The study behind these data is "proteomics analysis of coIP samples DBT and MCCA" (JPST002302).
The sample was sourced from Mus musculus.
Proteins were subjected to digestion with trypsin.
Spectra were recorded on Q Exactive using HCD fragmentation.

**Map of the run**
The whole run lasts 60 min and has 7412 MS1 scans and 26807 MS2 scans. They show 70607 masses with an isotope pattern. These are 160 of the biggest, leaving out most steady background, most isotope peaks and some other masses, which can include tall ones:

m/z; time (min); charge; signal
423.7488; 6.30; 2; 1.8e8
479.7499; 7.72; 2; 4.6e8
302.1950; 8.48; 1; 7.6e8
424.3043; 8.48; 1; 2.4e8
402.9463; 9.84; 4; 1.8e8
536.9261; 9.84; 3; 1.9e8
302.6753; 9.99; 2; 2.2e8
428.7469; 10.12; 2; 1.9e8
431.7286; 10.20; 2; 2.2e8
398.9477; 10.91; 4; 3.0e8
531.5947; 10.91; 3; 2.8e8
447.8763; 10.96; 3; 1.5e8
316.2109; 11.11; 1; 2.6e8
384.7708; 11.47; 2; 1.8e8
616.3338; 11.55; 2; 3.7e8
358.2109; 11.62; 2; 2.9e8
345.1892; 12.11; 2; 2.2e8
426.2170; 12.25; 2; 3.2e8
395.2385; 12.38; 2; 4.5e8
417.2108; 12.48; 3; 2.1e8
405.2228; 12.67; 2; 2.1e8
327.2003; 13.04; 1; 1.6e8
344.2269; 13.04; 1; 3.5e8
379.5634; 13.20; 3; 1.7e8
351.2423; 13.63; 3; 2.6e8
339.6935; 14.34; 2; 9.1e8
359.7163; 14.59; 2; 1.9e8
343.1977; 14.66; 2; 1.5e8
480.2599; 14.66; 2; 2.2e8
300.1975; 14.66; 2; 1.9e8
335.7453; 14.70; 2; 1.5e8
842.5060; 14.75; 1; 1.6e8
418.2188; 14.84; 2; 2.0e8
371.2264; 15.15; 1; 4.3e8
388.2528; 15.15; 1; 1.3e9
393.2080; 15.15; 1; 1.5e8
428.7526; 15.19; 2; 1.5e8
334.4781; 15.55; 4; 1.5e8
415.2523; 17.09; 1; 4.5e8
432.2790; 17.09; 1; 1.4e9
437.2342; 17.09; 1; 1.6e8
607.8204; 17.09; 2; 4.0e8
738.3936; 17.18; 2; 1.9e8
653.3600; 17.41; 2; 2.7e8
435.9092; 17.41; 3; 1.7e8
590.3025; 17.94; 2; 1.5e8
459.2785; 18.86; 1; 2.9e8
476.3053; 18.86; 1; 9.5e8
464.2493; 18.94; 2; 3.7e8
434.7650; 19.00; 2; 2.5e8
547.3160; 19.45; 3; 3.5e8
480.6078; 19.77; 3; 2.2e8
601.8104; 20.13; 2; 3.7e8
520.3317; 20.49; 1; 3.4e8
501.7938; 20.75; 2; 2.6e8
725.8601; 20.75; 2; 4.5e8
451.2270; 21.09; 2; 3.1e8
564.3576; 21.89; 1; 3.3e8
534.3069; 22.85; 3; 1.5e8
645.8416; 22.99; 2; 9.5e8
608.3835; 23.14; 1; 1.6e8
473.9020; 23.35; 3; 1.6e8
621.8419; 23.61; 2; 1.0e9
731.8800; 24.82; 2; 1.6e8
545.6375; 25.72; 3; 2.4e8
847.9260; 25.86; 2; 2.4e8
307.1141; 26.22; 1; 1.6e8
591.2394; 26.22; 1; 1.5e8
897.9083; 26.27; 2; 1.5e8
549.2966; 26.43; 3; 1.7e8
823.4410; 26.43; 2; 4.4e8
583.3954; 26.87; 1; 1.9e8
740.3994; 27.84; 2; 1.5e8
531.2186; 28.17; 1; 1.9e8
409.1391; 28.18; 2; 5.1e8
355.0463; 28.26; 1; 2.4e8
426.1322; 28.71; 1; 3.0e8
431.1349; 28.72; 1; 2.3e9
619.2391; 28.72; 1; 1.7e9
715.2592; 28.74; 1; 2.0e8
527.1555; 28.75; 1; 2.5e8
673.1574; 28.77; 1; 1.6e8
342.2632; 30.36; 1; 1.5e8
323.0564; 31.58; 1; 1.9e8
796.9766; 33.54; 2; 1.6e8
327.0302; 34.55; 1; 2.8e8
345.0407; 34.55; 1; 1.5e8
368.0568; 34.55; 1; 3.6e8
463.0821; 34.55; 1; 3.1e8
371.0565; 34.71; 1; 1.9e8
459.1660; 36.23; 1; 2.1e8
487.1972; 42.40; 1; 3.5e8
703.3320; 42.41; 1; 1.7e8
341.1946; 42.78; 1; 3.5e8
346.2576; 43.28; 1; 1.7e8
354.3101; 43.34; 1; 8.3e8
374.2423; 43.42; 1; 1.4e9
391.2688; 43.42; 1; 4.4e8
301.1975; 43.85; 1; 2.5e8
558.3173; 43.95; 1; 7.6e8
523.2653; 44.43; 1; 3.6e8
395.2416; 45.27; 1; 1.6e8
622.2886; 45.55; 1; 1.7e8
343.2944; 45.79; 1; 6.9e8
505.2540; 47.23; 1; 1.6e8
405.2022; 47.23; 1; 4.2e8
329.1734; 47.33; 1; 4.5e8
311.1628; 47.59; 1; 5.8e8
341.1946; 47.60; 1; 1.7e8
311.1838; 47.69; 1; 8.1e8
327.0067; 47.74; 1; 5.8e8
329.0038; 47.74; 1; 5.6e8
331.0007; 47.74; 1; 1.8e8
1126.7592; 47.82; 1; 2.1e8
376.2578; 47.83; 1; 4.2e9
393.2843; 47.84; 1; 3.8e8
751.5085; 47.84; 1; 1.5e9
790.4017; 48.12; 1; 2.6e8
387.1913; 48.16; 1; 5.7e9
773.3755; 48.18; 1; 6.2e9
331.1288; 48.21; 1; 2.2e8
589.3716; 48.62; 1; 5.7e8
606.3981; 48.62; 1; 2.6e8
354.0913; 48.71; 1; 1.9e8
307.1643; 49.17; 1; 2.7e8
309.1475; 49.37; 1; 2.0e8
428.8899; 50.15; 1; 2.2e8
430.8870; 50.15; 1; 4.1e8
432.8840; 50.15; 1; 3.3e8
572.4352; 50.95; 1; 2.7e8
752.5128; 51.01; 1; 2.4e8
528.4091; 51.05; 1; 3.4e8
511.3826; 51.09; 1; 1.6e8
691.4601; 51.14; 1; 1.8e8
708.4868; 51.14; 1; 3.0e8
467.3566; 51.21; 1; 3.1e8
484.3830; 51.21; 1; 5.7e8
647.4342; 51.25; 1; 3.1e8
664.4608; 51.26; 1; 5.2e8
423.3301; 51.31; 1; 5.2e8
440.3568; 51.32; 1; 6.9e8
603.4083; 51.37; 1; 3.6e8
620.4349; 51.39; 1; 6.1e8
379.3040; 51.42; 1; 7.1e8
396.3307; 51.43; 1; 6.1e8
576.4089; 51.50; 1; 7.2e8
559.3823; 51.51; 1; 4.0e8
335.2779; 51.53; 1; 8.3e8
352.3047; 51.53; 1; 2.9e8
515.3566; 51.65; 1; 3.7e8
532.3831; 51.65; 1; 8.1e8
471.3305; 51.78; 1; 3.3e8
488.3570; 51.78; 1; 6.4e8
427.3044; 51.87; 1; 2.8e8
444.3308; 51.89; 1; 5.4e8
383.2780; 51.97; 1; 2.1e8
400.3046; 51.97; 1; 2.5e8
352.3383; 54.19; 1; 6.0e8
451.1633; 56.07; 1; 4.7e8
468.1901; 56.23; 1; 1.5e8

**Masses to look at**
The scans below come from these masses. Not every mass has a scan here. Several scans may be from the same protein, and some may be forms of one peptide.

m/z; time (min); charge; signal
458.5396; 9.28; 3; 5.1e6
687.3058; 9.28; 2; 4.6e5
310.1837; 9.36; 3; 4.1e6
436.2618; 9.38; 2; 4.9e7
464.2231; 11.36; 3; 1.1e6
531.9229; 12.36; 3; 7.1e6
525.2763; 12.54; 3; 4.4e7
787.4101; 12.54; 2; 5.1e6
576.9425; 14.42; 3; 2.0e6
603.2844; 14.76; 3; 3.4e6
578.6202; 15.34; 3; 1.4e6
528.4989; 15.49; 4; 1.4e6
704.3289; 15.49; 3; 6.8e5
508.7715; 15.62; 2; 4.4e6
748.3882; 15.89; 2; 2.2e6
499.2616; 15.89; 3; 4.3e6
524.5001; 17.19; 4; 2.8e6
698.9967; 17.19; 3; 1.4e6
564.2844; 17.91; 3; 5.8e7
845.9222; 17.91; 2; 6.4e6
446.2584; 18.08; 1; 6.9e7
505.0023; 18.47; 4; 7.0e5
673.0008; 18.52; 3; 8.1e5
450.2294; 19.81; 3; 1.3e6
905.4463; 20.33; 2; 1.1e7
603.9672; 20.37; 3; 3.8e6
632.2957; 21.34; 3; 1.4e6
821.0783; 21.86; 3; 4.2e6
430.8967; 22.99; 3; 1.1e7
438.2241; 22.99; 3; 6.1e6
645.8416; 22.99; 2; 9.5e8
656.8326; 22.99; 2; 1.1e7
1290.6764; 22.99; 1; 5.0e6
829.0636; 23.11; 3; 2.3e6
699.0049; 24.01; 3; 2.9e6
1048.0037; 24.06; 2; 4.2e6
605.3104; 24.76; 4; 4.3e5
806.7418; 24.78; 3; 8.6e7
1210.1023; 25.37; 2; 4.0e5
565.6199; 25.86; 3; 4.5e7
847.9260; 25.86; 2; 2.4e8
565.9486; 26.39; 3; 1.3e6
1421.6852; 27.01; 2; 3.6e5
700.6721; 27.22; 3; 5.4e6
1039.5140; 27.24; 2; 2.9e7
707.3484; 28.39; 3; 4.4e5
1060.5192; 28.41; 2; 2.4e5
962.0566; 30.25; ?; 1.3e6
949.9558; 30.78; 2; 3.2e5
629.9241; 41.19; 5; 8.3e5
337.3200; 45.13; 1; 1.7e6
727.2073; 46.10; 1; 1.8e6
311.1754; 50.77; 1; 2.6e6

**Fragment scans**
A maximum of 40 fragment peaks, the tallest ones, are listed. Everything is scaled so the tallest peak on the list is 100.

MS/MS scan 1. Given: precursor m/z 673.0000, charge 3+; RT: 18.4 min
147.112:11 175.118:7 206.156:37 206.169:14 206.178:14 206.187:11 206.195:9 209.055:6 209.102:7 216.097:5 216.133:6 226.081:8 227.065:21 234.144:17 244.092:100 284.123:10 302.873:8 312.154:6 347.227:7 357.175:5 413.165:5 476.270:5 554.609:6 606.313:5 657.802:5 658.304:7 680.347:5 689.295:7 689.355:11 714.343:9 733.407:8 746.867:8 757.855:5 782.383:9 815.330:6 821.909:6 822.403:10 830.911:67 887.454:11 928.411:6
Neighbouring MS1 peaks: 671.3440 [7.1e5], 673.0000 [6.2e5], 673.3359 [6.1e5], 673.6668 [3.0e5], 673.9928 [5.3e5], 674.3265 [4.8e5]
Candidates, best first:
1) DQLPADEC(+57.02)NKLKEEISK - confident, 99%
Source protein: Stress-70 protein, mitochondrial (Hspa9, P38647)
Peak identities: 147.112 [y1] | 216.097 [a2] | 216.133 [y2-H2O] | 226.081 [b2-H2O] | 227.065 [b2-NH3] | 234.144 [y2] | 244.092 [b2] | 284.123 [internal PAD] | 347.227 [y3] | 357.175 [b3] | 413.165 [internal PADE] | 476.270 [y4] | 680.347 [y11-H2O 2+] | 689.355 [y11 2+] | 733.407 [y6] | 746.867 [y12 2+] | 782.383 [y13 2+] | 821.909 [y14-H2O 2+] | 822.403 [y14-NH3 2+] | 830.911 [y14 2+] | 887.454 [y15 2+]

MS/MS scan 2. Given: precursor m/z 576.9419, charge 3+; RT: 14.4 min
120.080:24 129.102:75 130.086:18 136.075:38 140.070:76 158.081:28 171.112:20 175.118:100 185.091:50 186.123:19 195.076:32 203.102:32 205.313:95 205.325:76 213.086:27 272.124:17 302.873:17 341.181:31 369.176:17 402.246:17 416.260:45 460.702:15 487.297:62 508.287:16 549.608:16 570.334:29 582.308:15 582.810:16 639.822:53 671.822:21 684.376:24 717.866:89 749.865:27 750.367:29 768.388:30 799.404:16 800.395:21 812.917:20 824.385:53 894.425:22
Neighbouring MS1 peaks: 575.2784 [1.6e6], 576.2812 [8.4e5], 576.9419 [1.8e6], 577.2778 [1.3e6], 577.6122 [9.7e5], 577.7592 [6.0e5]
Candidates, best first:
1) ETGVDLTKDNM(+15.99)ALQR and a sodium ion in place of a proton (+21.982 Da), position not fixed by the fragments - possible, 40%
Source protein: Stress-70 protein, mitochondrial (Hspa9, P38647), if the peptide is right
Peak identities: 175.118 [y1] | 203.102 [a2] | 213.086 [b2-H2O] | 272.124 [internal GVD] | 369.176 [b4-H2O] | 416.260 [y3] | 487.297 [y4] | 570.334 [y5-CH4SO] | 639.822 [y11-CH4SO 2+] | 671.822 [y11 2+] | 684.376 [y6-CH4SO] | 717.866 [y13-CH4SO 2+] | 749.865 [y13 2+] | 750.367 [y13 2+ iso1] | 768.388 [y14-CH4SO 2+] | 800.395 [y14 2+]

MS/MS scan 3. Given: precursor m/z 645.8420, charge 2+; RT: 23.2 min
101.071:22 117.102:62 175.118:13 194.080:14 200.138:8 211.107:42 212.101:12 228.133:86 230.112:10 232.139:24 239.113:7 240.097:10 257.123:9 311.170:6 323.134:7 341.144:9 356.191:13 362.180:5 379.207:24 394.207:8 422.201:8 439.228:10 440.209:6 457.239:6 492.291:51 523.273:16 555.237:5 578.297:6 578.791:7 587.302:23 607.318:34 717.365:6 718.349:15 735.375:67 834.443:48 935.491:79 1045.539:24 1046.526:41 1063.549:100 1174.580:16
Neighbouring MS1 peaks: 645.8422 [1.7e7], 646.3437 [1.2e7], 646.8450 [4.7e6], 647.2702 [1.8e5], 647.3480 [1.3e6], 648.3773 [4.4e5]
Candidates, best first:
1) VQQTVQDLFGR - confident, 99%
Source protein: Stress-70 protein, mitochondrial (Hspa9, P38647)
Peak identities: 101.071 [immonium Q] | 175.118 [y1] | 200.138 [a2] | 211.107 [b2-NH3] | 212.101 [internal QT-H2O] | 228.133 [b2] | 230.112 [internal QT] | 232.139 [y2] | 257.123 [internal QQ] | 356.191 [b3] | 362.180 [y3-NH3] | 379.207 [y3] | 439.228 [b4-H2O] | 440.209 [b4-NH3] | 457.239 [b4] | 492.291 [y4] | 523.273 [y9-H2O 2+] | 587.302 [y10-H2O 2+] | 607.318 [y5] | 717.365 [y6-H2O] | 718.349 [y6-NH3] | 735.375 [y6] | 834.443 [y7] | 935.491 [y8] | 1045.539 [y9-H2O] | 1046.526 [y9-NH3] | 1063.549 [y9] | 1174.580 [y10-NH3]

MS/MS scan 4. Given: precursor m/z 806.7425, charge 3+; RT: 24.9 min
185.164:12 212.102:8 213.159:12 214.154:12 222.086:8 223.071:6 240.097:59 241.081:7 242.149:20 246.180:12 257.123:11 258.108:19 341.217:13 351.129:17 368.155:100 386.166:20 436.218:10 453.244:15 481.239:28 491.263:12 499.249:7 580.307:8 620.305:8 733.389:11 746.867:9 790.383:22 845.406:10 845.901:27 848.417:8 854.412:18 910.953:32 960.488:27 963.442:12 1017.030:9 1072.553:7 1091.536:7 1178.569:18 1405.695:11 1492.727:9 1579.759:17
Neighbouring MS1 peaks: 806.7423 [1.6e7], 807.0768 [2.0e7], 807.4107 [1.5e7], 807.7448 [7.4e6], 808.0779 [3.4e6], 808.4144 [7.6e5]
Candidates, best first:
1) EQQIVIQSSGGLSKDDIENMVK - confident, 99%
Source protein: Stress-70 protein, mitochondrial (Hspa9, P38647)
Peak identities: 185.164 [internal IV-CO] | 213.159 [internal IV] | 214.154 [internal QI-CO] | 240.097 [b2-H2O] | 241.081 [b2-NH3] | 242.149 [internal QI] | 246.180 [y2] | 257.123 [internal QQ] | 258.108 [b2] | 341.217 [internal QIV] | 368.155 [b3-H2O] | 386.166 [b3] | 481.239 [b4-H2O] | 491.263 [y4] | 499.249 [b4] | 580.307 [b5-H2O] | 620.305 [y5] | 733.389 [y6] | 746.867 [y14 2+] | 790.383 [y15 2+] | 845.406 [y16-H2O 2+] | 845.901 [y16-NH3 2+] | 848.417 [y7] | 854.412 [y16 2+] | 910.953 [y17 2+] | 960.488 [y18 2+] | 963.442 [y8] | 1017.030 [y19 2+] | 1072.553 [y20-NH3 2+] | 1091.536 [y9] | 1178.569 [y10] | 1405.695 [y13] | 1492.727 [y14] | 1579.759 [y15]

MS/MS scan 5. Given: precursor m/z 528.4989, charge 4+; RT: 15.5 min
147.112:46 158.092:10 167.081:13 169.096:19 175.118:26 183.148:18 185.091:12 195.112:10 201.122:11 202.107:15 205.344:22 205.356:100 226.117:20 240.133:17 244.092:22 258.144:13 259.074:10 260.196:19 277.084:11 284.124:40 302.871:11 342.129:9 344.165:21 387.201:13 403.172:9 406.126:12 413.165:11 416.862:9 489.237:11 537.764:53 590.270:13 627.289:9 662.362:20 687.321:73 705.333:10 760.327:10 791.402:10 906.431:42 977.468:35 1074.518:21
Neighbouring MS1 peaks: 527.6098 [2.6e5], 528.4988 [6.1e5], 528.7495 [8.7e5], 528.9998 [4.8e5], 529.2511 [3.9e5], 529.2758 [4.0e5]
Candidates, best first:
1) M(+15.99)EEFKDQLPADEC(+57.02)NKLK - confident, 99%
Source protein: Stress-70 protein, mitochondrial (Hspa9, P38647)
Peak identities: 147.112 [y1] | 259.074 [b2-H2O] | 260.196 [y2] | 277.084 [b2] | 284.124 [internal PAD] | 342.129 [b3-CH4SO] | 387.201 [y6-H2O 2+] | 403.172 [internal C(+57.02)NK] | 406.126 [b3] | 413.165 [internal PADE] | 489.237 [y8 2+] | 537.764 [y9 2+] | 662.362 [y5] | 791.402 [y6] | 906.431 [y7] | 977.468 [y8] | 1074.518 [y9]

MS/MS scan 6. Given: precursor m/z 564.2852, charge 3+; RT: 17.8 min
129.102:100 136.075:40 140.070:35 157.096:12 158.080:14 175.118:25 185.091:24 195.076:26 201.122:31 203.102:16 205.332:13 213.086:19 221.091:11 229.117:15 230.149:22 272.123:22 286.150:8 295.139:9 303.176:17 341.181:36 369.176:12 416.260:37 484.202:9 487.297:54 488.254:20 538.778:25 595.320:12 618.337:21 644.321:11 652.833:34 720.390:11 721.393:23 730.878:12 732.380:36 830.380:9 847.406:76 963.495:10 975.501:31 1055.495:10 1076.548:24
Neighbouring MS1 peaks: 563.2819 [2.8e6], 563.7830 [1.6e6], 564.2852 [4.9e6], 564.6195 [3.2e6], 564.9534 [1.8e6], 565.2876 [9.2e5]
Candidates, best first:
1) ETGVDLTKDNMALQR - confident, 99%
Source protein: Stress-70 protein, mitochondrial (Hspa9, P38647)
Peak identities: 129.102 [internal GV-CO] | 157.096 [internal GV] | 175.118 [y1] | 201.122 [internal DL-CO] | 203.102 [a2] | 213.086 [b2-H2O] | 229.117 [internal DL] | 230.149 [internal TK] | 272.123 [internal GVD] | 286.150 [y2-NH3] | 303.176 [y2] | 369.176 [b4-H2O] | 416.260 [y3] | 484.202 [b5-H2O] | 487.297 [y4] | 488.254 [y8 2+] | 538.778 [y9 2+] | 595.320 [y10 2+] | 618.337 [y5] | 644.321 [y11-NH3 2+] | 652.833 [y11 2+] | 730.878 [y13 2+] | 732.380 [y6] | 830.380 [y7-NH3] | 847.406 [y7] | 975.501 [y8] | 1055.495 [b10-H2O] | 1076.548 [y9]

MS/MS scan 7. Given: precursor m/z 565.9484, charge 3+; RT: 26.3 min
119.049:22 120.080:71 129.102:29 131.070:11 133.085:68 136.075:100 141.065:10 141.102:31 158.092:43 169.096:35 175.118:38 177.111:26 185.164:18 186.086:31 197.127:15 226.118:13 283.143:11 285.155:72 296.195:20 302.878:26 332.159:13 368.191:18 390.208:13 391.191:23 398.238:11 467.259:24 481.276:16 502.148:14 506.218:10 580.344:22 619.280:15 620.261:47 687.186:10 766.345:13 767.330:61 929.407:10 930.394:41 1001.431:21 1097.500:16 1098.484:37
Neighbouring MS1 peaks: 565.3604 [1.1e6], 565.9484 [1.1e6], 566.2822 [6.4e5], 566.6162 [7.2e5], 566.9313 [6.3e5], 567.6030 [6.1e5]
Candidates, best first:
1) NAVITVPAYFNDSQ(+0.98)R - probable, 90%
Source protein: Stress-70 protein, mitochondrial (Hspa9, P38647) (or a close relative)
Peak identities: 120.080 [immonium F] | 136.075 [immonium Y] | 141.102 [internal PA-CO] | 158.092 [a2] | 169.096 [internal PA] | 175.118 [y1] | 186.086 [b2] | 197.127 [internal VP] | 285.155 [b3] | 332.159 [internal PAY] | 391.191 [y3] | 398.238 [b4] | 481.276 [b5-H2O] | 506.218 [y4] | 580.344 [b6-H2O] | 620.261 [y5] | 767.330 [y6] | 930.394 [y7] | 1001.431 [y8] | 1098.484 [y9]

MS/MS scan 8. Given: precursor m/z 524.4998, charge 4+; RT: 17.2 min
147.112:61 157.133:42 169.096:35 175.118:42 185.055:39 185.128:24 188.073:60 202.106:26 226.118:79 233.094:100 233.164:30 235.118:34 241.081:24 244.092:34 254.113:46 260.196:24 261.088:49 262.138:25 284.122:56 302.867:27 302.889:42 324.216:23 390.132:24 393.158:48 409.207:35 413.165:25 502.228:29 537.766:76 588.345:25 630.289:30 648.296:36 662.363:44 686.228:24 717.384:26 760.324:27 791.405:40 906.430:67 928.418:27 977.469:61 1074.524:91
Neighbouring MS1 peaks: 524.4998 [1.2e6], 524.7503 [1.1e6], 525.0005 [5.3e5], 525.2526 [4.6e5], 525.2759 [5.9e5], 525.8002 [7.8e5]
Compared with scan 5, the neutral mass is about 16.00 Da lighter. Recurring here: that scan's y1, y2, y5, y6, y7, y8, y9 and y9 2+. Shifted by that mass: scan 5's b2 to 261.088, b3 to 390.132.
Candidates, best first:
1) MEEFKDQLPADEC(+57.02)NKLK - confident, 99%
Source protein: Stress-70 protein, mitochondrial (Hspa9, P38647)
Peak identities: 147.112 [y1] | 169.096 [internal PA] | 233.094 [a2] | 244.092 [internal DQ] | 260.196 [y2] | 261.088 [b2] | 284.122 [internal PAD] | 390.132 [b3] | 413.165 [internal PADE] | 502.228 [b8-H2O 2+] | 537.766 [y9 2+] | 662.363 [y5] | 791.405 [y6] | 906.430 [y7] | 977.469 [y8] | 1074.524 [y9]

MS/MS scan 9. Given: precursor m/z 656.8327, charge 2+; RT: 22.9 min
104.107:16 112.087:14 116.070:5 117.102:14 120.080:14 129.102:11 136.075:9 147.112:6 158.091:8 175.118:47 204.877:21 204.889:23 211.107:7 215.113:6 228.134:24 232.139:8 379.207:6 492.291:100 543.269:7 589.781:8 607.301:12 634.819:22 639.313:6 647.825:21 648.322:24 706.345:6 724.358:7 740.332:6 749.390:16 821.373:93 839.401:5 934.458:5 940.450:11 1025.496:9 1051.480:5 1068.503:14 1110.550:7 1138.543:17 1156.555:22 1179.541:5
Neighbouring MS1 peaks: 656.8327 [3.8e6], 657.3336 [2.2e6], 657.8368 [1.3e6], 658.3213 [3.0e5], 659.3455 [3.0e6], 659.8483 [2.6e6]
Compared with scan 3, the neutral mass is about 21.98 Da heavier. Recurring here: that scan's b2, y1, y2, y3 and y4.
Candidates, best first:
1) VQQTVQDLFGR + a sodium ion in place of a proton (+21.982 Da) (site open) - probable, 90%
Source protein: Stress-70 protein, mitochondrial (Hspa9, P38647)
Peak identities: 112.087 [immonium R-NH3] | 120.080 [immonium F] | 158.091 [y1-NH3] | 175.118 [y1] | 211.107 [b2-NH3] | 215.113 [y2-NH3] | 228.134 [b2] | 232.139 [y2] | 379.207 [y3] | 492.291 [y4] | 543.269 [y9 2+] | 607.301 [y10 2+] | 647.825 [precursor-H2O 2+] | 648.322 [precursor-NH3 2+] | 740.332 [y6-NH3] | 821.373 [b7] | 839.401 [y7-NH3] | 934.458 [b8] | 940.450 [y8-NH3] | 1068.503 [y9-NH3] | 1110.550 [a10] | 1138.543 [b10]

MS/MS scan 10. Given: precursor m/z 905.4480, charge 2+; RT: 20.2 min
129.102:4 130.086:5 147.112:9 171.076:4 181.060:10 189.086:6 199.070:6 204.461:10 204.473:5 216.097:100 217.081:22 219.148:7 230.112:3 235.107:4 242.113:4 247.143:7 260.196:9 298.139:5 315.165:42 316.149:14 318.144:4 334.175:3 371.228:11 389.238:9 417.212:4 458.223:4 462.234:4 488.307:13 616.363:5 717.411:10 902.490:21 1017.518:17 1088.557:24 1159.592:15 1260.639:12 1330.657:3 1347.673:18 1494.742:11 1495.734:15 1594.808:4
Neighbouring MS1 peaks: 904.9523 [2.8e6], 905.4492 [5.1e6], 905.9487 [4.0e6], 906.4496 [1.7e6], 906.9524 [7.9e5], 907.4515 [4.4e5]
Candidates, best first:
1) SQVFSTAADGQTQVEIK selected as M+1 - probable, 85%
Source protein: Stress-70 protein, mitochondrial (Hspa9, P38647)
Peak identities: 129.102 [y1-H2O] | 130.086 [y1-NH3] | 147.112 [y1] | 171.076 [internal ST-H2O] | 189.086 [internal ST] | 199.070 [b2-NH3] | 216.097 [b2] | 219.148 [internal VF-CO] | 230.112 [internal QT] | 235.107 [internal FS] | 247.143 [internal VF] | 260.196 [y2] | 298.139 [b3-NH3] | 315.165 [b3] | 334.175 [internal VFS] | 371.228 [y3-H2O] | 389.238 [y3] | 458.223 [internal TQVE] | 462.234 [b4] | 488.307 [y4] | 616.363 [y5] | 717.411 [y6] | 902.490 [y8] | 1017.518 [y9] | 1088.557 [y10] | 1159.592 [y11] | 1260.639 [y12] | 1347.673 [y13] | 1494.742 [y14] | 1495.734 [y14 iso1]

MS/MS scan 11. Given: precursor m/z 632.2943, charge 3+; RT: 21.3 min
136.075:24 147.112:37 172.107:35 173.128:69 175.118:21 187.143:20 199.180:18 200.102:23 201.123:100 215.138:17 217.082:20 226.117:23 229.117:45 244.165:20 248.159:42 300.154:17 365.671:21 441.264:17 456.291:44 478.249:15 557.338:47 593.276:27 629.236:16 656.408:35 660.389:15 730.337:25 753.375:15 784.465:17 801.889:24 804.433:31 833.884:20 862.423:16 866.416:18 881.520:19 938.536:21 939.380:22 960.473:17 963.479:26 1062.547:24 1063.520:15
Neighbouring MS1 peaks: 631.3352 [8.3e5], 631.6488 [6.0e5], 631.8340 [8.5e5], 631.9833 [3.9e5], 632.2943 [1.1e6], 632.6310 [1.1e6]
Candidates, best first:
1) VEAVNM(+15.99)AEGIIHDTETK plus a sodium ion in place of a proton (+21.982 Da), site not determined - probable, 90%
Source protein: Stress-70 protein, mitochondrial (Hspa9, P38647)
Peak identities: 147.112 [y1] | 201.123 [a2] | 229.117 [b2] | 248.159 [y2] | 300.154 [b3] | 365.671 [y6 2+] | 478.249 [y4] | 593.276 [y5] | 730.337 [y6] | 801.889 [y15-CH4SO 2+] | 833.884 [y15 2+] | 939.380 [b9]

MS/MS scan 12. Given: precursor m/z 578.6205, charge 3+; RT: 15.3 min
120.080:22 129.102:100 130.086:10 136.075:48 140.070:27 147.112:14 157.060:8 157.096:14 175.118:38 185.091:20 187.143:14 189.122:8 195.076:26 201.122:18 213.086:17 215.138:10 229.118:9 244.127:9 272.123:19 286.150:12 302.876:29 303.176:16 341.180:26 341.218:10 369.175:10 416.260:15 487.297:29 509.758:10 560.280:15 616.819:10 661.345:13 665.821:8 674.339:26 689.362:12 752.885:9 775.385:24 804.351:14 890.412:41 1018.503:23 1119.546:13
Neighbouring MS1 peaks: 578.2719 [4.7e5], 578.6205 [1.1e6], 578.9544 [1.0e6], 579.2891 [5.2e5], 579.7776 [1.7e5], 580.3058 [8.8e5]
Candidates, best first: no reliable match

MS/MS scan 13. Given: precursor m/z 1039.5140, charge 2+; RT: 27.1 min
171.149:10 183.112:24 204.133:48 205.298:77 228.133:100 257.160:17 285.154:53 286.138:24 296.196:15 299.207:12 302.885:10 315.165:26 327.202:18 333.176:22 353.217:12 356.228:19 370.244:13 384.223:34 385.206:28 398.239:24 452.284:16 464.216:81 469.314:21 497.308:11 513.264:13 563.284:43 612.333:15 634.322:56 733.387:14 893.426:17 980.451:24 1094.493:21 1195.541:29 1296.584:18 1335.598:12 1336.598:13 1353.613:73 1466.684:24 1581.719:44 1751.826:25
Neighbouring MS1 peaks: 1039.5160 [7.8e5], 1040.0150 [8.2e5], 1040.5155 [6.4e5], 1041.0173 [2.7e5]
Candidates, best first:
1) GAVVGIDLGTTNSC(+57.02)VAVMEGK - confident, 99%
Source protein: Stress-70 protein, mitochondrial (Hspa9, P38647)
Peak identities: 204.133 [y2] | 228.133 [b3] | 286.138 [internal GID] | 299.207 [a4] | 315.165 [y3-H2O] | 327.202 [b4] | 333.176 [y3] | 356.228 [a5] | 384.223 [b5] | 385.206 [internal VGID] | 464.216 [y4] | 469.314 [a6] | 497.308 [b6] | 563.284 [y5] | 612.333 [b7] | 634.322 [y6] | 733.387 [y7] | 893.426 [y8] | 980.451 [y9] | 1094.493 [y10] | 1195.541 [y11] | 1296.584 [y12] | 1335.598 [y13-H2O] | 1336.598 [y13-H2O iso1] | 1353.613 [y13] | 1466.684 [y14] | 1581.719 [y15] | 1751.826 [y17]

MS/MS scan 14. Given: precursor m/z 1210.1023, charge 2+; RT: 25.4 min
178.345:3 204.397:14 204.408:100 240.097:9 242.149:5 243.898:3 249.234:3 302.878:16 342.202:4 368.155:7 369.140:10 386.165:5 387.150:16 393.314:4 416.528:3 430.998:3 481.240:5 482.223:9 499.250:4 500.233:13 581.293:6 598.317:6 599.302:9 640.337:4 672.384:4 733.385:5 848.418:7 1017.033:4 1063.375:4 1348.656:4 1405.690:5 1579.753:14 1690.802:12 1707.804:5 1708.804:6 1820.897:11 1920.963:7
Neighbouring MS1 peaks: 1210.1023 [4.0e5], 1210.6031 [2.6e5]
Candidates, best first:
1) EQQIVIQSSGGLSKDDIENMVK selected as M+1 - possible, 55%
2) EQQ(+0.98)IVIQSSGGLSKDDIENMVK - unlikely, 20%
Source protein: Stress-70 protein, mitochondrial (Hspa9, P38647), if the peptide is right
Peak identities (first sequence): 240.097 [b2-H2O] | 368.155 [b3-H2O] | 369.140 [b3-NH3] | 386.165 [b3] | 481.240 [b4-H2O] | 482.223 [b4-NH3] | 499.250 [b4] | 581.293 [b5-NH3] | 598.317 [b5] | 733.385 [y6] | 848.418 [y7] | 1017.033 [y19 2+] | 1348.656 [y12] | 1405.690 [y13] | 1579.753 [y15] | 1690.802 [y16-NH3] | 1707.804 [y16] | 1708.804 [y16 iso1] | 1820.897 [y17]

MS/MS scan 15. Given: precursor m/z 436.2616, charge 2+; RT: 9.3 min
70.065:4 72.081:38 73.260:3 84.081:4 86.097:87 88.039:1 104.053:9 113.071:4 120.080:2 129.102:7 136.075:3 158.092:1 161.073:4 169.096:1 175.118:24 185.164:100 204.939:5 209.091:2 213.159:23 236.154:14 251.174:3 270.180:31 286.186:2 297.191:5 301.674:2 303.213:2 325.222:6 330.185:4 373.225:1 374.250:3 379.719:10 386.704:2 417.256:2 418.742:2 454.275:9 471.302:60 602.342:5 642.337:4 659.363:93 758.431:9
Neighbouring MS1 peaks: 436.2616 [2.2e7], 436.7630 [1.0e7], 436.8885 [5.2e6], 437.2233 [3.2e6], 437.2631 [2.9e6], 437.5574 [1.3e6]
Candidates, best first:
1) LVGMPAKR - confident, 99%
Source protein: Stress-70 protein, mitochondrial (Hspa9, P38647)
Peak identities: 70.065 [immonium P] | 72.081 [immonium V] | 84.081 [immonium K-NH3] | 86.097 [immonium L/I] | 104.053 [immonium M] | 158.092 [y1-NH3] | 169.096 [internal PA] | 175.118 [y1] | 185.164 [a2] | 213.159 [b2] | 236.154 [y4 2+] | 270.180 [b3] | 286.186 [y2-NH3] | 297.191 [internal PAK] | 301.674 [y5 2+] | 303.213 [y2] | 330.185 [y6 2+] | 374.250 [y3] | 379.719 [y7 2+] | 454.275 [y4-NH3] | 471.302 [y4] | 602.342 [y5] | 642.337 [y6-NH3] | 659.363 [y6] | 758.431 [y7]

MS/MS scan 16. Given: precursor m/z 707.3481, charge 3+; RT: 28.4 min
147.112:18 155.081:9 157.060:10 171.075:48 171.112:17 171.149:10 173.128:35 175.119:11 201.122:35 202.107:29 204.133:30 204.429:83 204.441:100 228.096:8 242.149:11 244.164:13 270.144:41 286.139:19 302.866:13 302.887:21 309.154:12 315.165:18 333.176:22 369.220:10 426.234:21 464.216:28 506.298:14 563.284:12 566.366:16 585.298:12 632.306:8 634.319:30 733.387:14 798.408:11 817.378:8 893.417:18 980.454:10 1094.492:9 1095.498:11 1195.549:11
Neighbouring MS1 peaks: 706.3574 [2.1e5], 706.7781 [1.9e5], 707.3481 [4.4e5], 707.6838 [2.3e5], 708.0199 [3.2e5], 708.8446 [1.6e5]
Compared with scan 13, the neutral mass is about 42.01 Da heavier. Shared peaks include scan 13's y4, y5, y6, y7, y8, y9, y10 and y11. Moved by the same mass: that scan's b3 to 270.144, b5 to 426.234.
Candidates, best first:
1) (+42.01)-GAVVGIDLGTTNSC(+57.02)VAVMEGK - probable, 90%
Source protein: Stress-70 protein, mitochondrial (Hspa9, P38647)
Peak identities: 147.112 [y1] | 171.075 [b2] | 171.112 [internal AV] | 204.133 [y2] | 242.149 [a3] | 270.144 [b3] | 286.139 [internal GID] | 309.154 [y6-NH3 2+] | 315.165 [y3-H2O] | 333.176 [y3] | 426.234 [b5] | 464.216 [y4] | 563.284 [y5] | 634.319 [y6] | 733.387 [y7] | 893.417 [y8] | 980.454 [y9] | 1094.492 [y10] | 1095.498 [y10 iso1] | 1195.549 [y11]

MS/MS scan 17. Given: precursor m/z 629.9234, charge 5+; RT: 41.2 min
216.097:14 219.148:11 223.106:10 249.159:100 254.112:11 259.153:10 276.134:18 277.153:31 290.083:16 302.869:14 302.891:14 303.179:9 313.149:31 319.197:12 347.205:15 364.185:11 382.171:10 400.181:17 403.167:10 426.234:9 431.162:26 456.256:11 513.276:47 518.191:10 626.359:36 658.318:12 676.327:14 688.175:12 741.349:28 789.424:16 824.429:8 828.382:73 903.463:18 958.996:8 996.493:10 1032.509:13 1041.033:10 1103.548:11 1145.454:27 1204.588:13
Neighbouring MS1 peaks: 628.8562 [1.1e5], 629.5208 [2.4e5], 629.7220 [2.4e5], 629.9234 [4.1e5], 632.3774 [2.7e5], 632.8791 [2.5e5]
Candidates, best first:
1) LYSPSQIGAFVLMKM(+15.99)KETAENYLGHTAK selected as M+2 - possible, 50%
2) LYSPSQIGAFVLM(+15.99)KMKETAENYLGHTAK selected as M+2 - possible, 40%
Localization is not certain.
Source protein: Stress-70 protein, mitochondrial (Hspa9, P38647)
Peak identities (first sequence): 216.097 [internal SQ] | 249.159 [a2] | 276.134 [internal KM(+15.99)] | 277.153 [b2] | 313.149 [internal PSQ] | 319.197 [y3] | 364.185 [b3] | 400.181 [internal SPSQ] | 426.234 [internal PSQI] | 456.256 [y4] | 513.276 [y5] | 626.359 [y6] | 658.318 [b6-H2O] | 676.327 [b6] | 903.463 [y8] | 1032.509 [y9] | 1103.548 [y10] | 1204.588 [y11]

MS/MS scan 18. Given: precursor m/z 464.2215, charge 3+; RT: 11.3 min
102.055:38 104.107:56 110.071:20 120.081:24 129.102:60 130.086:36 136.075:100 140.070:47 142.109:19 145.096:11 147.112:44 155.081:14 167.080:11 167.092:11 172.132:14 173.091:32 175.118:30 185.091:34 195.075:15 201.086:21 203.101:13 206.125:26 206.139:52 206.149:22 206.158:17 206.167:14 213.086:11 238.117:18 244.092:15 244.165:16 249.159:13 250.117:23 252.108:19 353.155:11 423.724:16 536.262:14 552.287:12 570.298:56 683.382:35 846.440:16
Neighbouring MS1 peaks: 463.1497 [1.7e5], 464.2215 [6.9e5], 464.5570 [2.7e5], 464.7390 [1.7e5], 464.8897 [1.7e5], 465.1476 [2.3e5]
Candidates, best first:
1) ETAENYLGH(+57.02)TAK - unlikely, 35%
Source protein: Stress-70 protein, mitochondrial (Hspa9, P38647), if the peptide is right
Peak identities: 102.055 [a1] | 110.071 [immonium H] | 129.102 [y1-H2O] | 130.086 [y1-NH3] | 136.075 [immonium Y] | 147.112 [y1] | 203.101 [a2] | 213.086 [b2-H2O] | 353.155 [internal GH(+57.02)T] | 423.724 [y7 2+] | 536.262 [y9-H2O 2+] | 552.287 [y5-H2O] | 570.298 [y5] | 683.382 [y6] | 846.440 [y7]

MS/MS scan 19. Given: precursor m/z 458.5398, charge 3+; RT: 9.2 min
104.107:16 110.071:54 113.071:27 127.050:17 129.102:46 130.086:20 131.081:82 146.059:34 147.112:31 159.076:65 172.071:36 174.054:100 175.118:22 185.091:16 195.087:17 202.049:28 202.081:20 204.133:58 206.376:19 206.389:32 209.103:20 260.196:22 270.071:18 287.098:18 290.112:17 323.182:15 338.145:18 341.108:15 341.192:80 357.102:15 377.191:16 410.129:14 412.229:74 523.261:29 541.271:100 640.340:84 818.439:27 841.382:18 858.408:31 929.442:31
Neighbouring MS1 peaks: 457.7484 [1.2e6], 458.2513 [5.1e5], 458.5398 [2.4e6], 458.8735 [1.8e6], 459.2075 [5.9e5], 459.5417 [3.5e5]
Candidates, best first:
1) ASNGDAW(+31.99)VEAHGK - probable, 90%
Source protein: Stress-70 protein, mitochondrial (Hspa9, P38647)
Peak identities: 110.071 [immonium H] | 129.102 [y1-H2O] | 130.086 [y1-NH3] | 131.081 [a2] | 147.112 [y1] | 159.076 [b2] | 172.071 [internal NG] | 195.087 [internal HG] | 202.081 [internal SN] | 204.133 [y2] | 209.103 [internal AH] | 287.098 [internal NGD] | 290.112 [internal AW(+31.99)] | 323.182 [y3-H2O] | 338.145 [internal EAH] | 341.192 [y3] | 412.229 [y4] | 523.261 [y5-H2O] | 541.271 [y5] | 640.340 [y6] | 841.382 [y7-NH3] | 858.408 [y7] | 929.442 [y8]

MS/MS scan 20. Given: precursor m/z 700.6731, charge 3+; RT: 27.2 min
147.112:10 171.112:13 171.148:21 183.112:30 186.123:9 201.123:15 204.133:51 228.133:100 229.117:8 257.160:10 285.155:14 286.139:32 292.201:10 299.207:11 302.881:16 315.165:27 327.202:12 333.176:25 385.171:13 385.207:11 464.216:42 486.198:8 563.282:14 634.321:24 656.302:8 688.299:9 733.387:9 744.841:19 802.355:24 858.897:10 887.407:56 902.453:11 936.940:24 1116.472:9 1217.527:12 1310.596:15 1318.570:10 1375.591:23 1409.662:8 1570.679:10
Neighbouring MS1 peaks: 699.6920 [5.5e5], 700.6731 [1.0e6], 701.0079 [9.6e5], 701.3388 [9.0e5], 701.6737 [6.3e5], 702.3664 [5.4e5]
Candidates, best first: unassigned

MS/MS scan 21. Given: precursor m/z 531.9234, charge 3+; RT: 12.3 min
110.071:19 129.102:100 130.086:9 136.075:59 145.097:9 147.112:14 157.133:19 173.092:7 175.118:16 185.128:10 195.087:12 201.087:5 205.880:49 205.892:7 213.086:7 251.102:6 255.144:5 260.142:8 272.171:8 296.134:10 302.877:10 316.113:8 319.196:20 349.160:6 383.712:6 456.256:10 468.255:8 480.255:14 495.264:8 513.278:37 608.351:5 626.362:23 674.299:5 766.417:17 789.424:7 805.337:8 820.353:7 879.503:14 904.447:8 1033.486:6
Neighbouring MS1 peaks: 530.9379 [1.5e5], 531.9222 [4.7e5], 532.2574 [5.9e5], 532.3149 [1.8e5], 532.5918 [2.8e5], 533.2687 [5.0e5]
Candidates, best first:
1) MKETAEN(+0.98)YLGHTAK - confident, 99%
Source protein: Stress-70 protein, mitochondrial (Hspa9, P38647)
Peak identities: 110.071 [immonium H] | 129.102 [y1-H2O] | 130.086 [y1-NH3] | 136.075 [immonium Y] | 147.112 [y1] | 260.142 [b2] | 296.134 [internal GHT] | 316.113 [internal AEN(+0.98)] | 319.196 [y3] | 456.256 [y4] | 495.264 [y5-H2O] | 513.278 [y5] | 608.351 [y6-H2O] | 626.362 [y6] | 789.424 [y7] | 805.337 [b7] | 904.447 [y8] | 1033.486 [y9]

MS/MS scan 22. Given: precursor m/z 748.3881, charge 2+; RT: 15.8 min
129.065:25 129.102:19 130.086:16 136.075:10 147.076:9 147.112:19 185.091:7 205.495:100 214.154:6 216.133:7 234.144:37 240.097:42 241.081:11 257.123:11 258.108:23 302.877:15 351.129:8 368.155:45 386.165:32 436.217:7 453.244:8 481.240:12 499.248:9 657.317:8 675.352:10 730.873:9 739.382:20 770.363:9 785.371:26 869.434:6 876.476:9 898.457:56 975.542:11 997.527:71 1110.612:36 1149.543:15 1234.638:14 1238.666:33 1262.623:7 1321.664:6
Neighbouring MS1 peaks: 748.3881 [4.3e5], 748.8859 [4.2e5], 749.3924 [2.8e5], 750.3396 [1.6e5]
Candidates, best first: unassigned

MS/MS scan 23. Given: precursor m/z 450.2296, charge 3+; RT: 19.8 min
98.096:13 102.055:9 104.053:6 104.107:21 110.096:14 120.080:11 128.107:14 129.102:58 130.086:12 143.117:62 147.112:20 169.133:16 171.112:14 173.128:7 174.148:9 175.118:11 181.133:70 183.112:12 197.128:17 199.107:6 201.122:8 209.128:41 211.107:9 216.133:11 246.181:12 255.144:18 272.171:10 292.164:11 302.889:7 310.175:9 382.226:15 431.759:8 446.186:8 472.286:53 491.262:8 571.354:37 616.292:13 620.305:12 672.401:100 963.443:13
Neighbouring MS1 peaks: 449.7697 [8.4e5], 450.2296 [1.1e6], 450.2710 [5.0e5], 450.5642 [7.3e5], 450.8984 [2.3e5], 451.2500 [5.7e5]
Relative to scan 4, the neutral mass is about 1069.54 Da lighter. The peaks in common include scan 4's y2, y4, y5 and y8.
Candidates, best first:
1) GLSKDDIENMVK - confident, 99%
Source protein: Stress-70 protein, mitochondrial (Hspa9, P38647)
Peak identities: 102.055 [immonium E] | 104.053 [immonium M] | 129.102 [y1-H2O] | 130.086 [y1-NH3] | 143.117 [a2] | 147.112 [y1] | 171.112 [b2] | 246.181 [y2] | 446.186 [internal SKDD] | 491.262 [y4] | 616.292 [b6] | 620.305 [y5] | 963.443 [y8]

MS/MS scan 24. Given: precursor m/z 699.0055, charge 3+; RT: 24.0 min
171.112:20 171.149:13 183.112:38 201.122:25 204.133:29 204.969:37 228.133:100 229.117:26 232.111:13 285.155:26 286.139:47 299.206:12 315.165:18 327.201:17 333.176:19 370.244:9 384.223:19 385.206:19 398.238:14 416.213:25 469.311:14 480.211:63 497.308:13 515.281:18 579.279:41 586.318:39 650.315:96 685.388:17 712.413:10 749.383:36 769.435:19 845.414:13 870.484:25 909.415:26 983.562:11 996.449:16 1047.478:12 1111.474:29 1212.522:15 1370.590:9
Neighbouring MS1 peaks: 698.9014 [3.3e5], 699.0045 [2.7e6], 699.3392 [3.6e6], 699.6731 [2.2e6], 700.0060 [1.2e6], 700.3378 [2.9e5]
Compared with scan 13, the neutral mass is about 16.98 Da heavier. Recurring here: that scan's b3, b4, b5, b6, y2 and y3. Shifted by that mass: that scan's y10 to 1111.474, y11 to 1212.522, y13 to 1370.590.
Candidates, best first:
1) GAVVGIDLGTTN(+0.98)SC(+57.02)VAVM(+15.99)EGK - confident, 99%
Source protein: Stress-70 protein, mitochondrial (Hspa9, P38647)
Peak identities: 171.112 [internal AV] | 201.122 [internal ID-CO] | 204.133 [y2] | 228.133 [b3] | 229.117 [internal ID] | 286.139 [internal GID] | 299.206 [a4] | 315.165 [y3-H2O] | 327.201 [b4] | 333.176 [y3] | 384.223 [b5] | 385.206 [internal VGID] | 416.213 [y4-CH4SO] | 469.311 [a6] | 480.211 [y4] | 497.308 [b6] | 515.281 [y5-CH4SO] | 579.279 [y5] | 586.318 [y6-CH4SO] | 650.315 [y6] | 685.388 [y7-CH4SO] | 749.383 [y7] | 845.414 [y8-CH4SO] | 909.415 [y8] | 996.449 [y9] | 1047.478 [y10-CH4SO] | 1111.474 [y10] | 1212.522 [y11] | 1370.590 [y13]

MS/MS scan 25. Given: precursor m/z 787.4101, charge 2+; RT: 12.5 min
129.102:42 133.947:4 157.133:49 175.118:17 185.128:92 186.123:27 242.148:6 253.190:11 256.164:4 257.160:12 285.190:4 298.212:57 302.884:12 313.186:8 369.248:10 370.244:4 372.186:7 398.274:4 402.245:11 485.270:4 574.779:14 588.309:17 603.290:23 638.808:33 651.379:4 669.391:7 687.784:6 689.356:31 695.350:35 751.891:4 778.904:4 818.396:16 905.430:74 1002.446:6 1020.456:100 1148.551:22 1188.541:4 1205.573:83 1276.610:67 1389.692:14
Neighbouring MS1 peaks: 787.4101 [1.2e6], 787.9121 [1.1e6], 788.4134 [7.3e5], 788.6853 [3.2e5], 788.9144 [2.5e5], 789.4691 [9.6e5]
Candidates, best first:
1) ALLAGKDSETGENIR - confident, 99%
Source protein: Stress-70 protein, mitochondrial (Hspa9, P38647)
Peak identities: 157.133 [a2] | 175.118 [y1] | 185.128 [b2] | 186.123 [internal GK] | 242.148 [internal LAG] | 257.160 [internal AGK] | 298.212 [b3] | 369.248 [b4] | 370.244 [internal LAGK] | 372.186 [internal AGKD] | 402.245 [y3] | 574.779 [y10 2+] | 588.309 [y5] | 603.290 [y11 2+] | 638.808 [y12 2+] | 651.379 [b7-H2O] | 669.391 [b7] | 689.356 [y6] | 695.350 [y13 2+] | 751.891 [y14 2+] | 778.904 [precursor-NH3 2+] | 818.396 [y7] | 905.430 [y8] | 1002.446 [y9-H2O] | 1020.456 [y9] | 1148.551 [y10] | 1188.541 [y11-NH3] | 1205.573 [y11] | 1276.610 [y12] | 1389.692 [y13]

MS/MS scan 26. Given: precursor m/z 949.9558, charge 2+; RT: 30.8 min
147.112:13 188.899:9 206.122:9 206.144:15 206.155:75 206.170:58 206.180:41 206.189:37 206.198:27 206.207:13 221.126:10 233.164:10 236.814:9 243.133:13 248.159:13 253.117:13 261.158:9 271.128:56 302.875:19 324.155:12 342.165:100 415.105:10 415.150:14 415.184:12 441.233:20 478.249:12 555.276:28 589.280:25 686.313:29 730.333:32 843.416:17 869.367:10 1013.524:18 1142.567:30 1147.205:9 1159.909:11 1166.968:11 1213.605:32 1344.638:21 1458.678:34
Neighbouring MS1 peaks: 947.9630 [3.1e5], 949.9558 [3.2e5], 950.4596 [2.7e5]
Against scan 11, the neutral mass is about 4.04 Da heavier. Recurring here: scan 11's y1, y2, y4 and y6.
Candidates, best first:
1) (+42.01)-VEAVNMAEGIIHDTETK - probable, 85%
Source protein: Stress-70 protein, mitochondrial (Hspa9, P38647)
Peak identities: 147.112 [y1] | 243.133 [a2] | 248.159 [y2] | 253.117 [b2-H2O] | 271.128 [b2] | 324.155 [b3-H2O] | 342.165 [b3] | 441.233 [b4] | 478.249 [y4] | 555.276 [b5] | 686.313 [b6] | 730.333 [y6] | 843.416 [y7] | 869.367 [b8-NH3] | 1013.524 [y9] | 1142.567 [y10] | 1213.605 [y11] | 1344.638 [y12] | 1458.678 [y13]

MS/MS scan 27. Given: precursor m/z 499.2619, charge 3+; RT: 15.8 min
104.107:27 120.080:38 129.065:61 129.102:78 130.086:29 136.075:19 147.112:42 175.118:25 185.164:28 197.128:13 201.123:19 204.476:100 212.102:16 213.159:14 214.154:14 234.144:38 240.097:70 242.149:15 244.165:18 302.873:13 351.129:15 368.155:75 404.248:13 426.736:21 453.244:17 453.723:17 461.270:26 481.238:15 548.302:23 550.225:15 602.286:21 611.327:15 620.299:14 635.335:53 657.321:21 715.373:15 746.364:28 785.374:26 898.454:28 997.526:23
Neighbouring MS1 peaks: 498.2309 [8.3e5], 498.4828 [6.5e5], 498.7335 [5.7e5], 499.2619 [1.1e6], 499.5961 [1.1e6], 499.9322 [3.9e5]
Candidates, best first: unassigned

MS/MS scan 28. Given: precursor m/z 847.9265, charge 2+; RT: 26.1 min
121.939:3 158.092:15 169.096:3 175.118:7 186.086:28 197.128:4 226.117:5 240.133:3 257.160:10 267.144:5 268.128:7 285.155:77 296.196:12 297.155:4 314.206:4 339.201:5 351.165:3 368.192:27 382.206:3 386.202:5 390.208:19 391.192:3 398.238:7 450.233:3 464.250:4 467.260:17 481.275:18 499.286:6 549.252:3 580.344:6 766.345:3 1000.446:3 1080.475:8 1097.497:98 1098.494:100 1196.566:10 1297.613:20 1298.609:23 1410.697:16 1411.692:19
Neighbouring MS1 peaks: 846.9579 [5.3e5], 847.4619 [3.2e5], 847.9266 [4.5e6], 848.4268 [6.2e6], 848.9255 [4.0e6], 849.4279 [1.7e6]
Relative to scan 7, this peptide measures about 0.98 Da lighter. The peaks in common include that scan's b2, b3, b4 and y1. Moved by the same mass: scan 7's y3 to 390.208, y6 to 766.345, y8 to 1000.446, y9 to 1097.497.
Candidates, best first:
1) NAVITVPAYFNDSQR - confident, 99%
Source protein: Stress-70 protein, mitochondrial (Hspa9, P38647) (or a close relative)
Peak identities: 158.092 [a2] | 169.096 [internal PA] | 175.118 [y1] | 186.086 [b2] | 197.128 [internal VP] | 257.160 [a3] | 267.144 [b3-H2O] | 268.128 [b3-NH3] | 285.155 [b3] | 296.196 [internal VIT-H2O] | 314.206 [internal VIT] | 390.208 [y3] | 398.238 [b4] | 481.275 [b5-H2O] | 499.286 [b5] | 549.252 [y9 2+] | 580.344 [b6-H2O] | 766.345 [y6] | 1000.446 [y8] | 1080.475 [y9-NH3] | 1097.497 [y9] | 1098.494 [y9 iso1] | 1196.566 [y10] | 1297.613 [y11] | 1298.609 [y11 iso1] | 1410.697 [y12] | 1411.692 [y12 iso1]

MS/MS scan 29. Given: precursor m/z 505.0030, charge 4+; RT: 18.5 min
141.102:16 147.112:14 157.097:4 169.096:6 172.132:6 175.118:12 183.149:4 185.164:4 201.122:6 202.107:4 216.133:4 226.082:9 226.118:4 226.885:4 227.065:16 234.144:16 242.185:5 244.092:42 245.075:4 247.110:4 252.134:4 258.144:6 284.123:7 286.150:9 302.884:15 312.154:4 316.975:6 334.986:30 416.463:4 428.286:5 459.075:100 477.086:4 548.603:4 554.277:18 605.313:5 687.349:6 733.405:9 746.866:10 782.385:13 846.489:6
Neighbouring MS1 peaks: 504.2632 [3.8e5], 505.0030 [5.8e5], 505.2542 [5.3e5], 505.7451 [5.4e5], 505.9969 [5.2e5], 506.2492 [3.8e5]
The same neutral mass as scan 1, in a different charge state and at about the same time. Recurring here: scan 1's b2, y1, y2, y6, y12 2+ and y13 2+.
Candidates, best first:
1) DQLPADEC(+57.02)NKLKEEISK - confident, 99%
Source protein: Stress-70 protein, mitochondrial (Hspa9, P38647)
Peak identities: 147.112 [y1] | 216.133 [y2-H2O] | 226.082 [b2-H2O] | 227.065 [b2-NH3] | 234.144 [y2] | 244.092 [b2] | 284.123 [internal PAD] | 554.277 [y14 3+] | 605.313 [y5] | 733.405 [y6] | 746.866 [y12 2+] | 782.385 [y13 2+] | 846.489 [y7]

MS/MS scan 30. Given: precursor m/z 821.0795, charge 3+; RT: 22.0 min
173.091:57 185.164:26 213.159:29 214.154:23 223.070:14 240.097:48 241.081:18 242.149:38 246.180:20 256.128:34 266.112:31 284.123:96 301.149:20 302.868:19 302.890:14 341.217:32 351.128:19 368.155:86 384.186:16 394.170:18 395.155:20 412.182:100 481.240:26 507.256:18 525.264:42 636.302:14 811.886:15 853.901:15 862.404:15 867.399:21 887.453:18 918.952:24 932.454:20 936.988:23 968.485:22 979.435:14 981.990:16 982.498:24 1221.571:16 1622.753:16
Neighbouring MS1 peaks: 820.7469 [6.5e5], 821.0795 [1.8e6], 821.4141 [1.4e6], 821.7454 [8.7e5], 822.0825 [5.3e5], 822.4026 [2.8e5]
Candidates, best first: not identified

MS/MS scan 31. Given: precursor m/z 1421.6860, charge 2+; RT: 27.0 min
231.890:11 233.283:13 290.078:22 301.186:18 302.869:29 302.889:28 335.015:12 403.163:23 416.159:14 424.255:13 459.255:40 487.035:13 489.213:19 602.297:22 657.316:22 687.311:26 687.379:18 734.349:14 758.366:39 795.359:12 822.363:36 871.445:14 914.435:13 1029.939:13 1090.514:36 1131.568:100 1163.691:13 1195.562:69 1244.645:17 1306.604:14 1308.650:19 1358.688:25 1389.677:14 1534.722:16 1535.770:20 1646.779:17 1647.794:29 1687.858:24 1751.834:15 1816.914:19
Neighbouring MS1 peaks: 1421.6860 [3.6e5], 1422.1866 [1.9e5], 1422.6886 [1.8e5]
Candidates, best first:
1) AKC(+57.02)ELSSSVQTDINLPYLTM(+15.99)DASGPK selected as M+1 - probable, 90%
Source protein: Stress-70 protein, mitochondrial (Hspa9, P38647)
Peak identities: 301.186 [y3] | 403.163 [internal C(+57.02)EL] | 459.255 [y5] | 489.213 [b4] | 602.297 [b5] | 657.316 [y7-CH4SO] | 758.366 [b14-H2O 2+] | 822.363 [y8] | 871.445 [y9-CH4SO] | 1090.514 [b10] | 1131.568 [y11-CH4SO] | 1195.562 [y11] | 1244.645 [y12-CH4SO] | 1306.604 [b12] | 1308.650 [y12] | 1358.688 [y13-CH4SO] | 1535.770 [y14] | 1646.779 [b15] | 1647.794 [b15 iso1] | 1687.858 [y16-CH4SO] | 1751.834 [y16]

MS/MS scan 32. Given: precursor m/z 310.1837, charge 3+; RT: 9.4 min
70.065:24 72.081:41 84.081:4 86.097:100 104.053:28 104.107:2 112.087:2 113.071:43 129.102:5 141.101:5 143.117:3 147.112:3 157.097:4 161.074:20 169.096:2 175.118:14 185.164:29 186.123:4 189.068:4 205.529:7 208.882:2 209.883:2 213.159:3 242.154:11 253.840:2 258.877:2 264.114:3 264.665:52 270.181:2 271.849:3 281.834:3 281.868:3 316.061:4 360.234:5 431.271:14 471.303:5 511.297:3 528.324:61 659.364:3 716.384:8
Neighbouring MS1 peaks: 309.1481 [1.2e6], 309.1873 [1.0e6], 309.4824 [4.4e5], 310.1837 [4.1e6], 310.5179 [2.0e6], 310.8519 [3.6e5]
Compared with scan 15, this peptide measures about 57.02 Da heavier. The peaks in common include that scan's b2, b3 and y1. Moved by the same mass, divided by the ion's charge: that scan's y2 to 360.234, y3 to 431.271, y4 to 528.324, y4 2+ to 264.665, y5 to 659.364.
Candidates, best first:
1) LVGMPAK(+57.02)R - likely, 75%
Source protein: Stress-70 protein, mitochondrial (Hspa9, P38647), if the peptide is right
Peak identities: 70.065 [immonium P] | 72.081 [immonium V] | 86.097 [immonium L/I] | 104.053 [immonium M] | 112.087 [immonium R-NH3] | 129.102 [internal VG-CO] | 141.101 [internal PA-CO] | 157.097 [internal VG] | 161.074 [internal GM-CO] | 169.096 [internal PA] | 175.118 [y1] | 185.164 [a2] | 189.068 [internal GM] | 213.159 [b2] | 264.665 [y4 2+] | 270.181 [b3] | 360.234 [y2] | 431.271 [y3] | 511.297 [y4-NH3] | 528.324 [y4] | 659.364 [y5] | 716.384 [y6]

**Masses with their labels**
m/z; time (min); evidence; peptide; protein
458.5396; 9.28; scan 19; ASNGDAW(+31.99)VEAHGK; Hspa9
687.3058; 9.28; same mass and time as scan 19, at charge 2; ASNGDAW(+31.99)VEAHGK; Hspa9
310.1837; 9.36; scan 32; LVGMPAK(+57.02)R (uncertain); Hspa9, if the peptide is right
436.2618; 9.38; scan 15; LVGMPAKR; Hspa9
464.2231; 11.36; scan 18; ETAENYLGH(+57.02)TAK (only a guess); Hspa9, if the peptide is right
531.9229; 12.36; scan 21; MKETAEN(+0.98)YLGHTAK; Hspa9
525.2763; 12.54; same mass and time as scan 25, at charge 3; ALLAGKDSETGENIR; Hspa9
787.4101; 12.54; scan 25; ALLAGKDSETGENIR; Hspa9
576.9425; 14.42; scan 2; ETGVDLTKDNM(+15.99)ALQR plus a sodium ion in place of a proton (+21.982 Da), site not determined (only a guess); Hspa9, if the peptide is right
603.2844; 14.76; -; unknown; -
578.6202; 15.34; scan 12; unknown; -
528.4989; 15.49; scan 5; M(+15.99)EEFKDQLPADEC(+57.02)NKLK; Hspa9
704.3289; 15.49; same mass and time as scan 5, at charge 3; M(+15.99)EEFKDQLPADEC(+57.02)NKLK; Hspa9
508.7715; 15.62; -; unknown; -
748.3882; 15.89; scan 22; unknown; -
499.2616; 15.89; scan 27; unknown; -
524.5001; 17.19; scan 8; MEEFKDQLPADEC(+57.02)NKLK; Hspa9
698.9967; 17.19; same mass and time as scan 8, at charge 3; MEEFKDQLPADEC(+57.02)NKLK; Hspa9
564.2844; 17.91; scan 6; ETGVDLTKDNMALQR; Hspa9
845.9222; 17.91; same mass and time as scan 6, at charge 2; ETGVDLTKDNMALQR; Hspa9
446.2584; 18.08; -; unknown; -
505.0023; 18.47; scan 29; DQLPADEC(+57.02)NKLKEEISK; Hspa9
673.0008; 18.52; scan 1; DQLPADEC(+57.02)NKLKEEISK; Hspa9
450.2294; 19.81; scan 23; GLSKDDIENMVK; Hspa9
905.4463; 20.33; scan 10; SQVFSTAADGQTQVEIK selected as M+1; Hspa9
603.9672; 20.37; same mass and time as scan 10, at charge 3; SQVFSTAADGQTQVEIK selected as M+1; Hspa9
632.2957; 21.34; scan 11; VEAVNM(+15.99)AEGIIHDTETK plus a sodium ion in place of a proton (+21.982 Da), site not determined; Hspa9
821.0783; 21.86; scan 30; unknown; -
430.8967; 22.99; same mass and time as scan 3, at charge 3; VQQTVQDLFGR; Hspa9
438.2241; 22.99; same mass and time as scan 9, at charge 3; VQQTVQDLFGR with a sodium ion in place of a proton (+21.982 Da) (unlocalised); Hspa9
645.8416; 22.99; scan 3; VQQTVQDLFGR; Hspa9
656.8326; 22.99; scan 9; VQQTVQDLFGR, carrying a sodium ion in place of a proton (+21.982 Da) at an undetermined site; Hspa9
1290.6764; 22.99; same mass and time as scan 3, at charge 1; VQQTVQDLFGR; Hspa9
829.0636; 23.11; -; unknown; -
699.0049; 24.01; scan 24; GAVVGIDLGTTN(+0.98)SC(+57.02)VAVM(+15.99)EGK; Hspa9
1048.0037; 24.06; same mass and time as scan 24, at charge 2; GAVVGIDLGTTN(+0.98)SC(+57.02)VAVM(+15.99)EGK; Hspa9
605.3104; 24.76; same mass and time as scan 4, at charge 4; EQQIVIQSSGGLSKDDIENMVK; Hspa9
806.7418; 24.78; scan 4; EQQIVIQSSGGLSKDDIENMVK; Hspa9
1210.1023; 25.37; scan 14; EQQIVIQSSGGLSKDDIENMVK selected as M+1 (uncertain); Hspa9, if the peptide is right
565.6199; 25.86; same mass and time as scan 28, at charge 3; NAVITVPAYFNDSQR; Hspa9 (or a close relative)
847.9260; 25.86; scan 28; NAVITVPAYFNDSQR; Hspa9 (or a close relative)
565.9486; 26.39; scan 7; NAVITVPAYFNDSQ(+0.98)R; Hspa9 (or a close relative)
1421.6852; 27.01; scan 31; AKC(+57.02)ELSSSVQTDINLPYLTM(+15.99)DASGPK selected as M+1; Hspa9
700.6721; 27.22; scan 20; unknown; -
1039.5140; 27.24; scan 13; GAVVGIDLGTTNSC(+57.02)VAVMEGK; Hspa9
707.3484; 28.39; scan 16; (+42.01)-GAVVGIDLGTTNSC(+57.02)VAVMEGK; Hspa9
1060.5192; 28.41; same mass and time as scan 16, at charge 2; (+42.01)-GAVVGIDLGTTNSC(+57.02)VAVMEGK; Hspa9
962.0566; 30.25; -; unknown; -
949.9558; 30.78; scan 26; (+42.01)-VEAVNMAEGIIHDTETK; Hspa9
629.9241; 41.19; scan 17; LYSPSQIGAFVLMKM(+15.99)KETAENYLGHTAK selected as M+2 (site uncertain); Hspa9
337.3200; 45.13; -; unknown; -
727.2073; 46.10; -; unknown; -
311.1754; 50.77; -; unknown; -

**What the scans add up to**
- Scans 1, 3, 4, 5, 6, 7, 8, 9, 10, 11, 13, 15, 16, 17, 19, 21, 23, 24, 25, 26, 28, 29 and 31: 16 peptides of Stress-70 protein, mitochondrial (Hspa9, P38647). These scans cover residues 53-73, 100-107, 147-202, 293-307, 315-340, 395-405, 469-485, 542-563, 579-617 and 620-634 of its 679 residues. 1 of the peptides could also come from a close relative. Scans 2, 14, 18 and 32 may belong here too.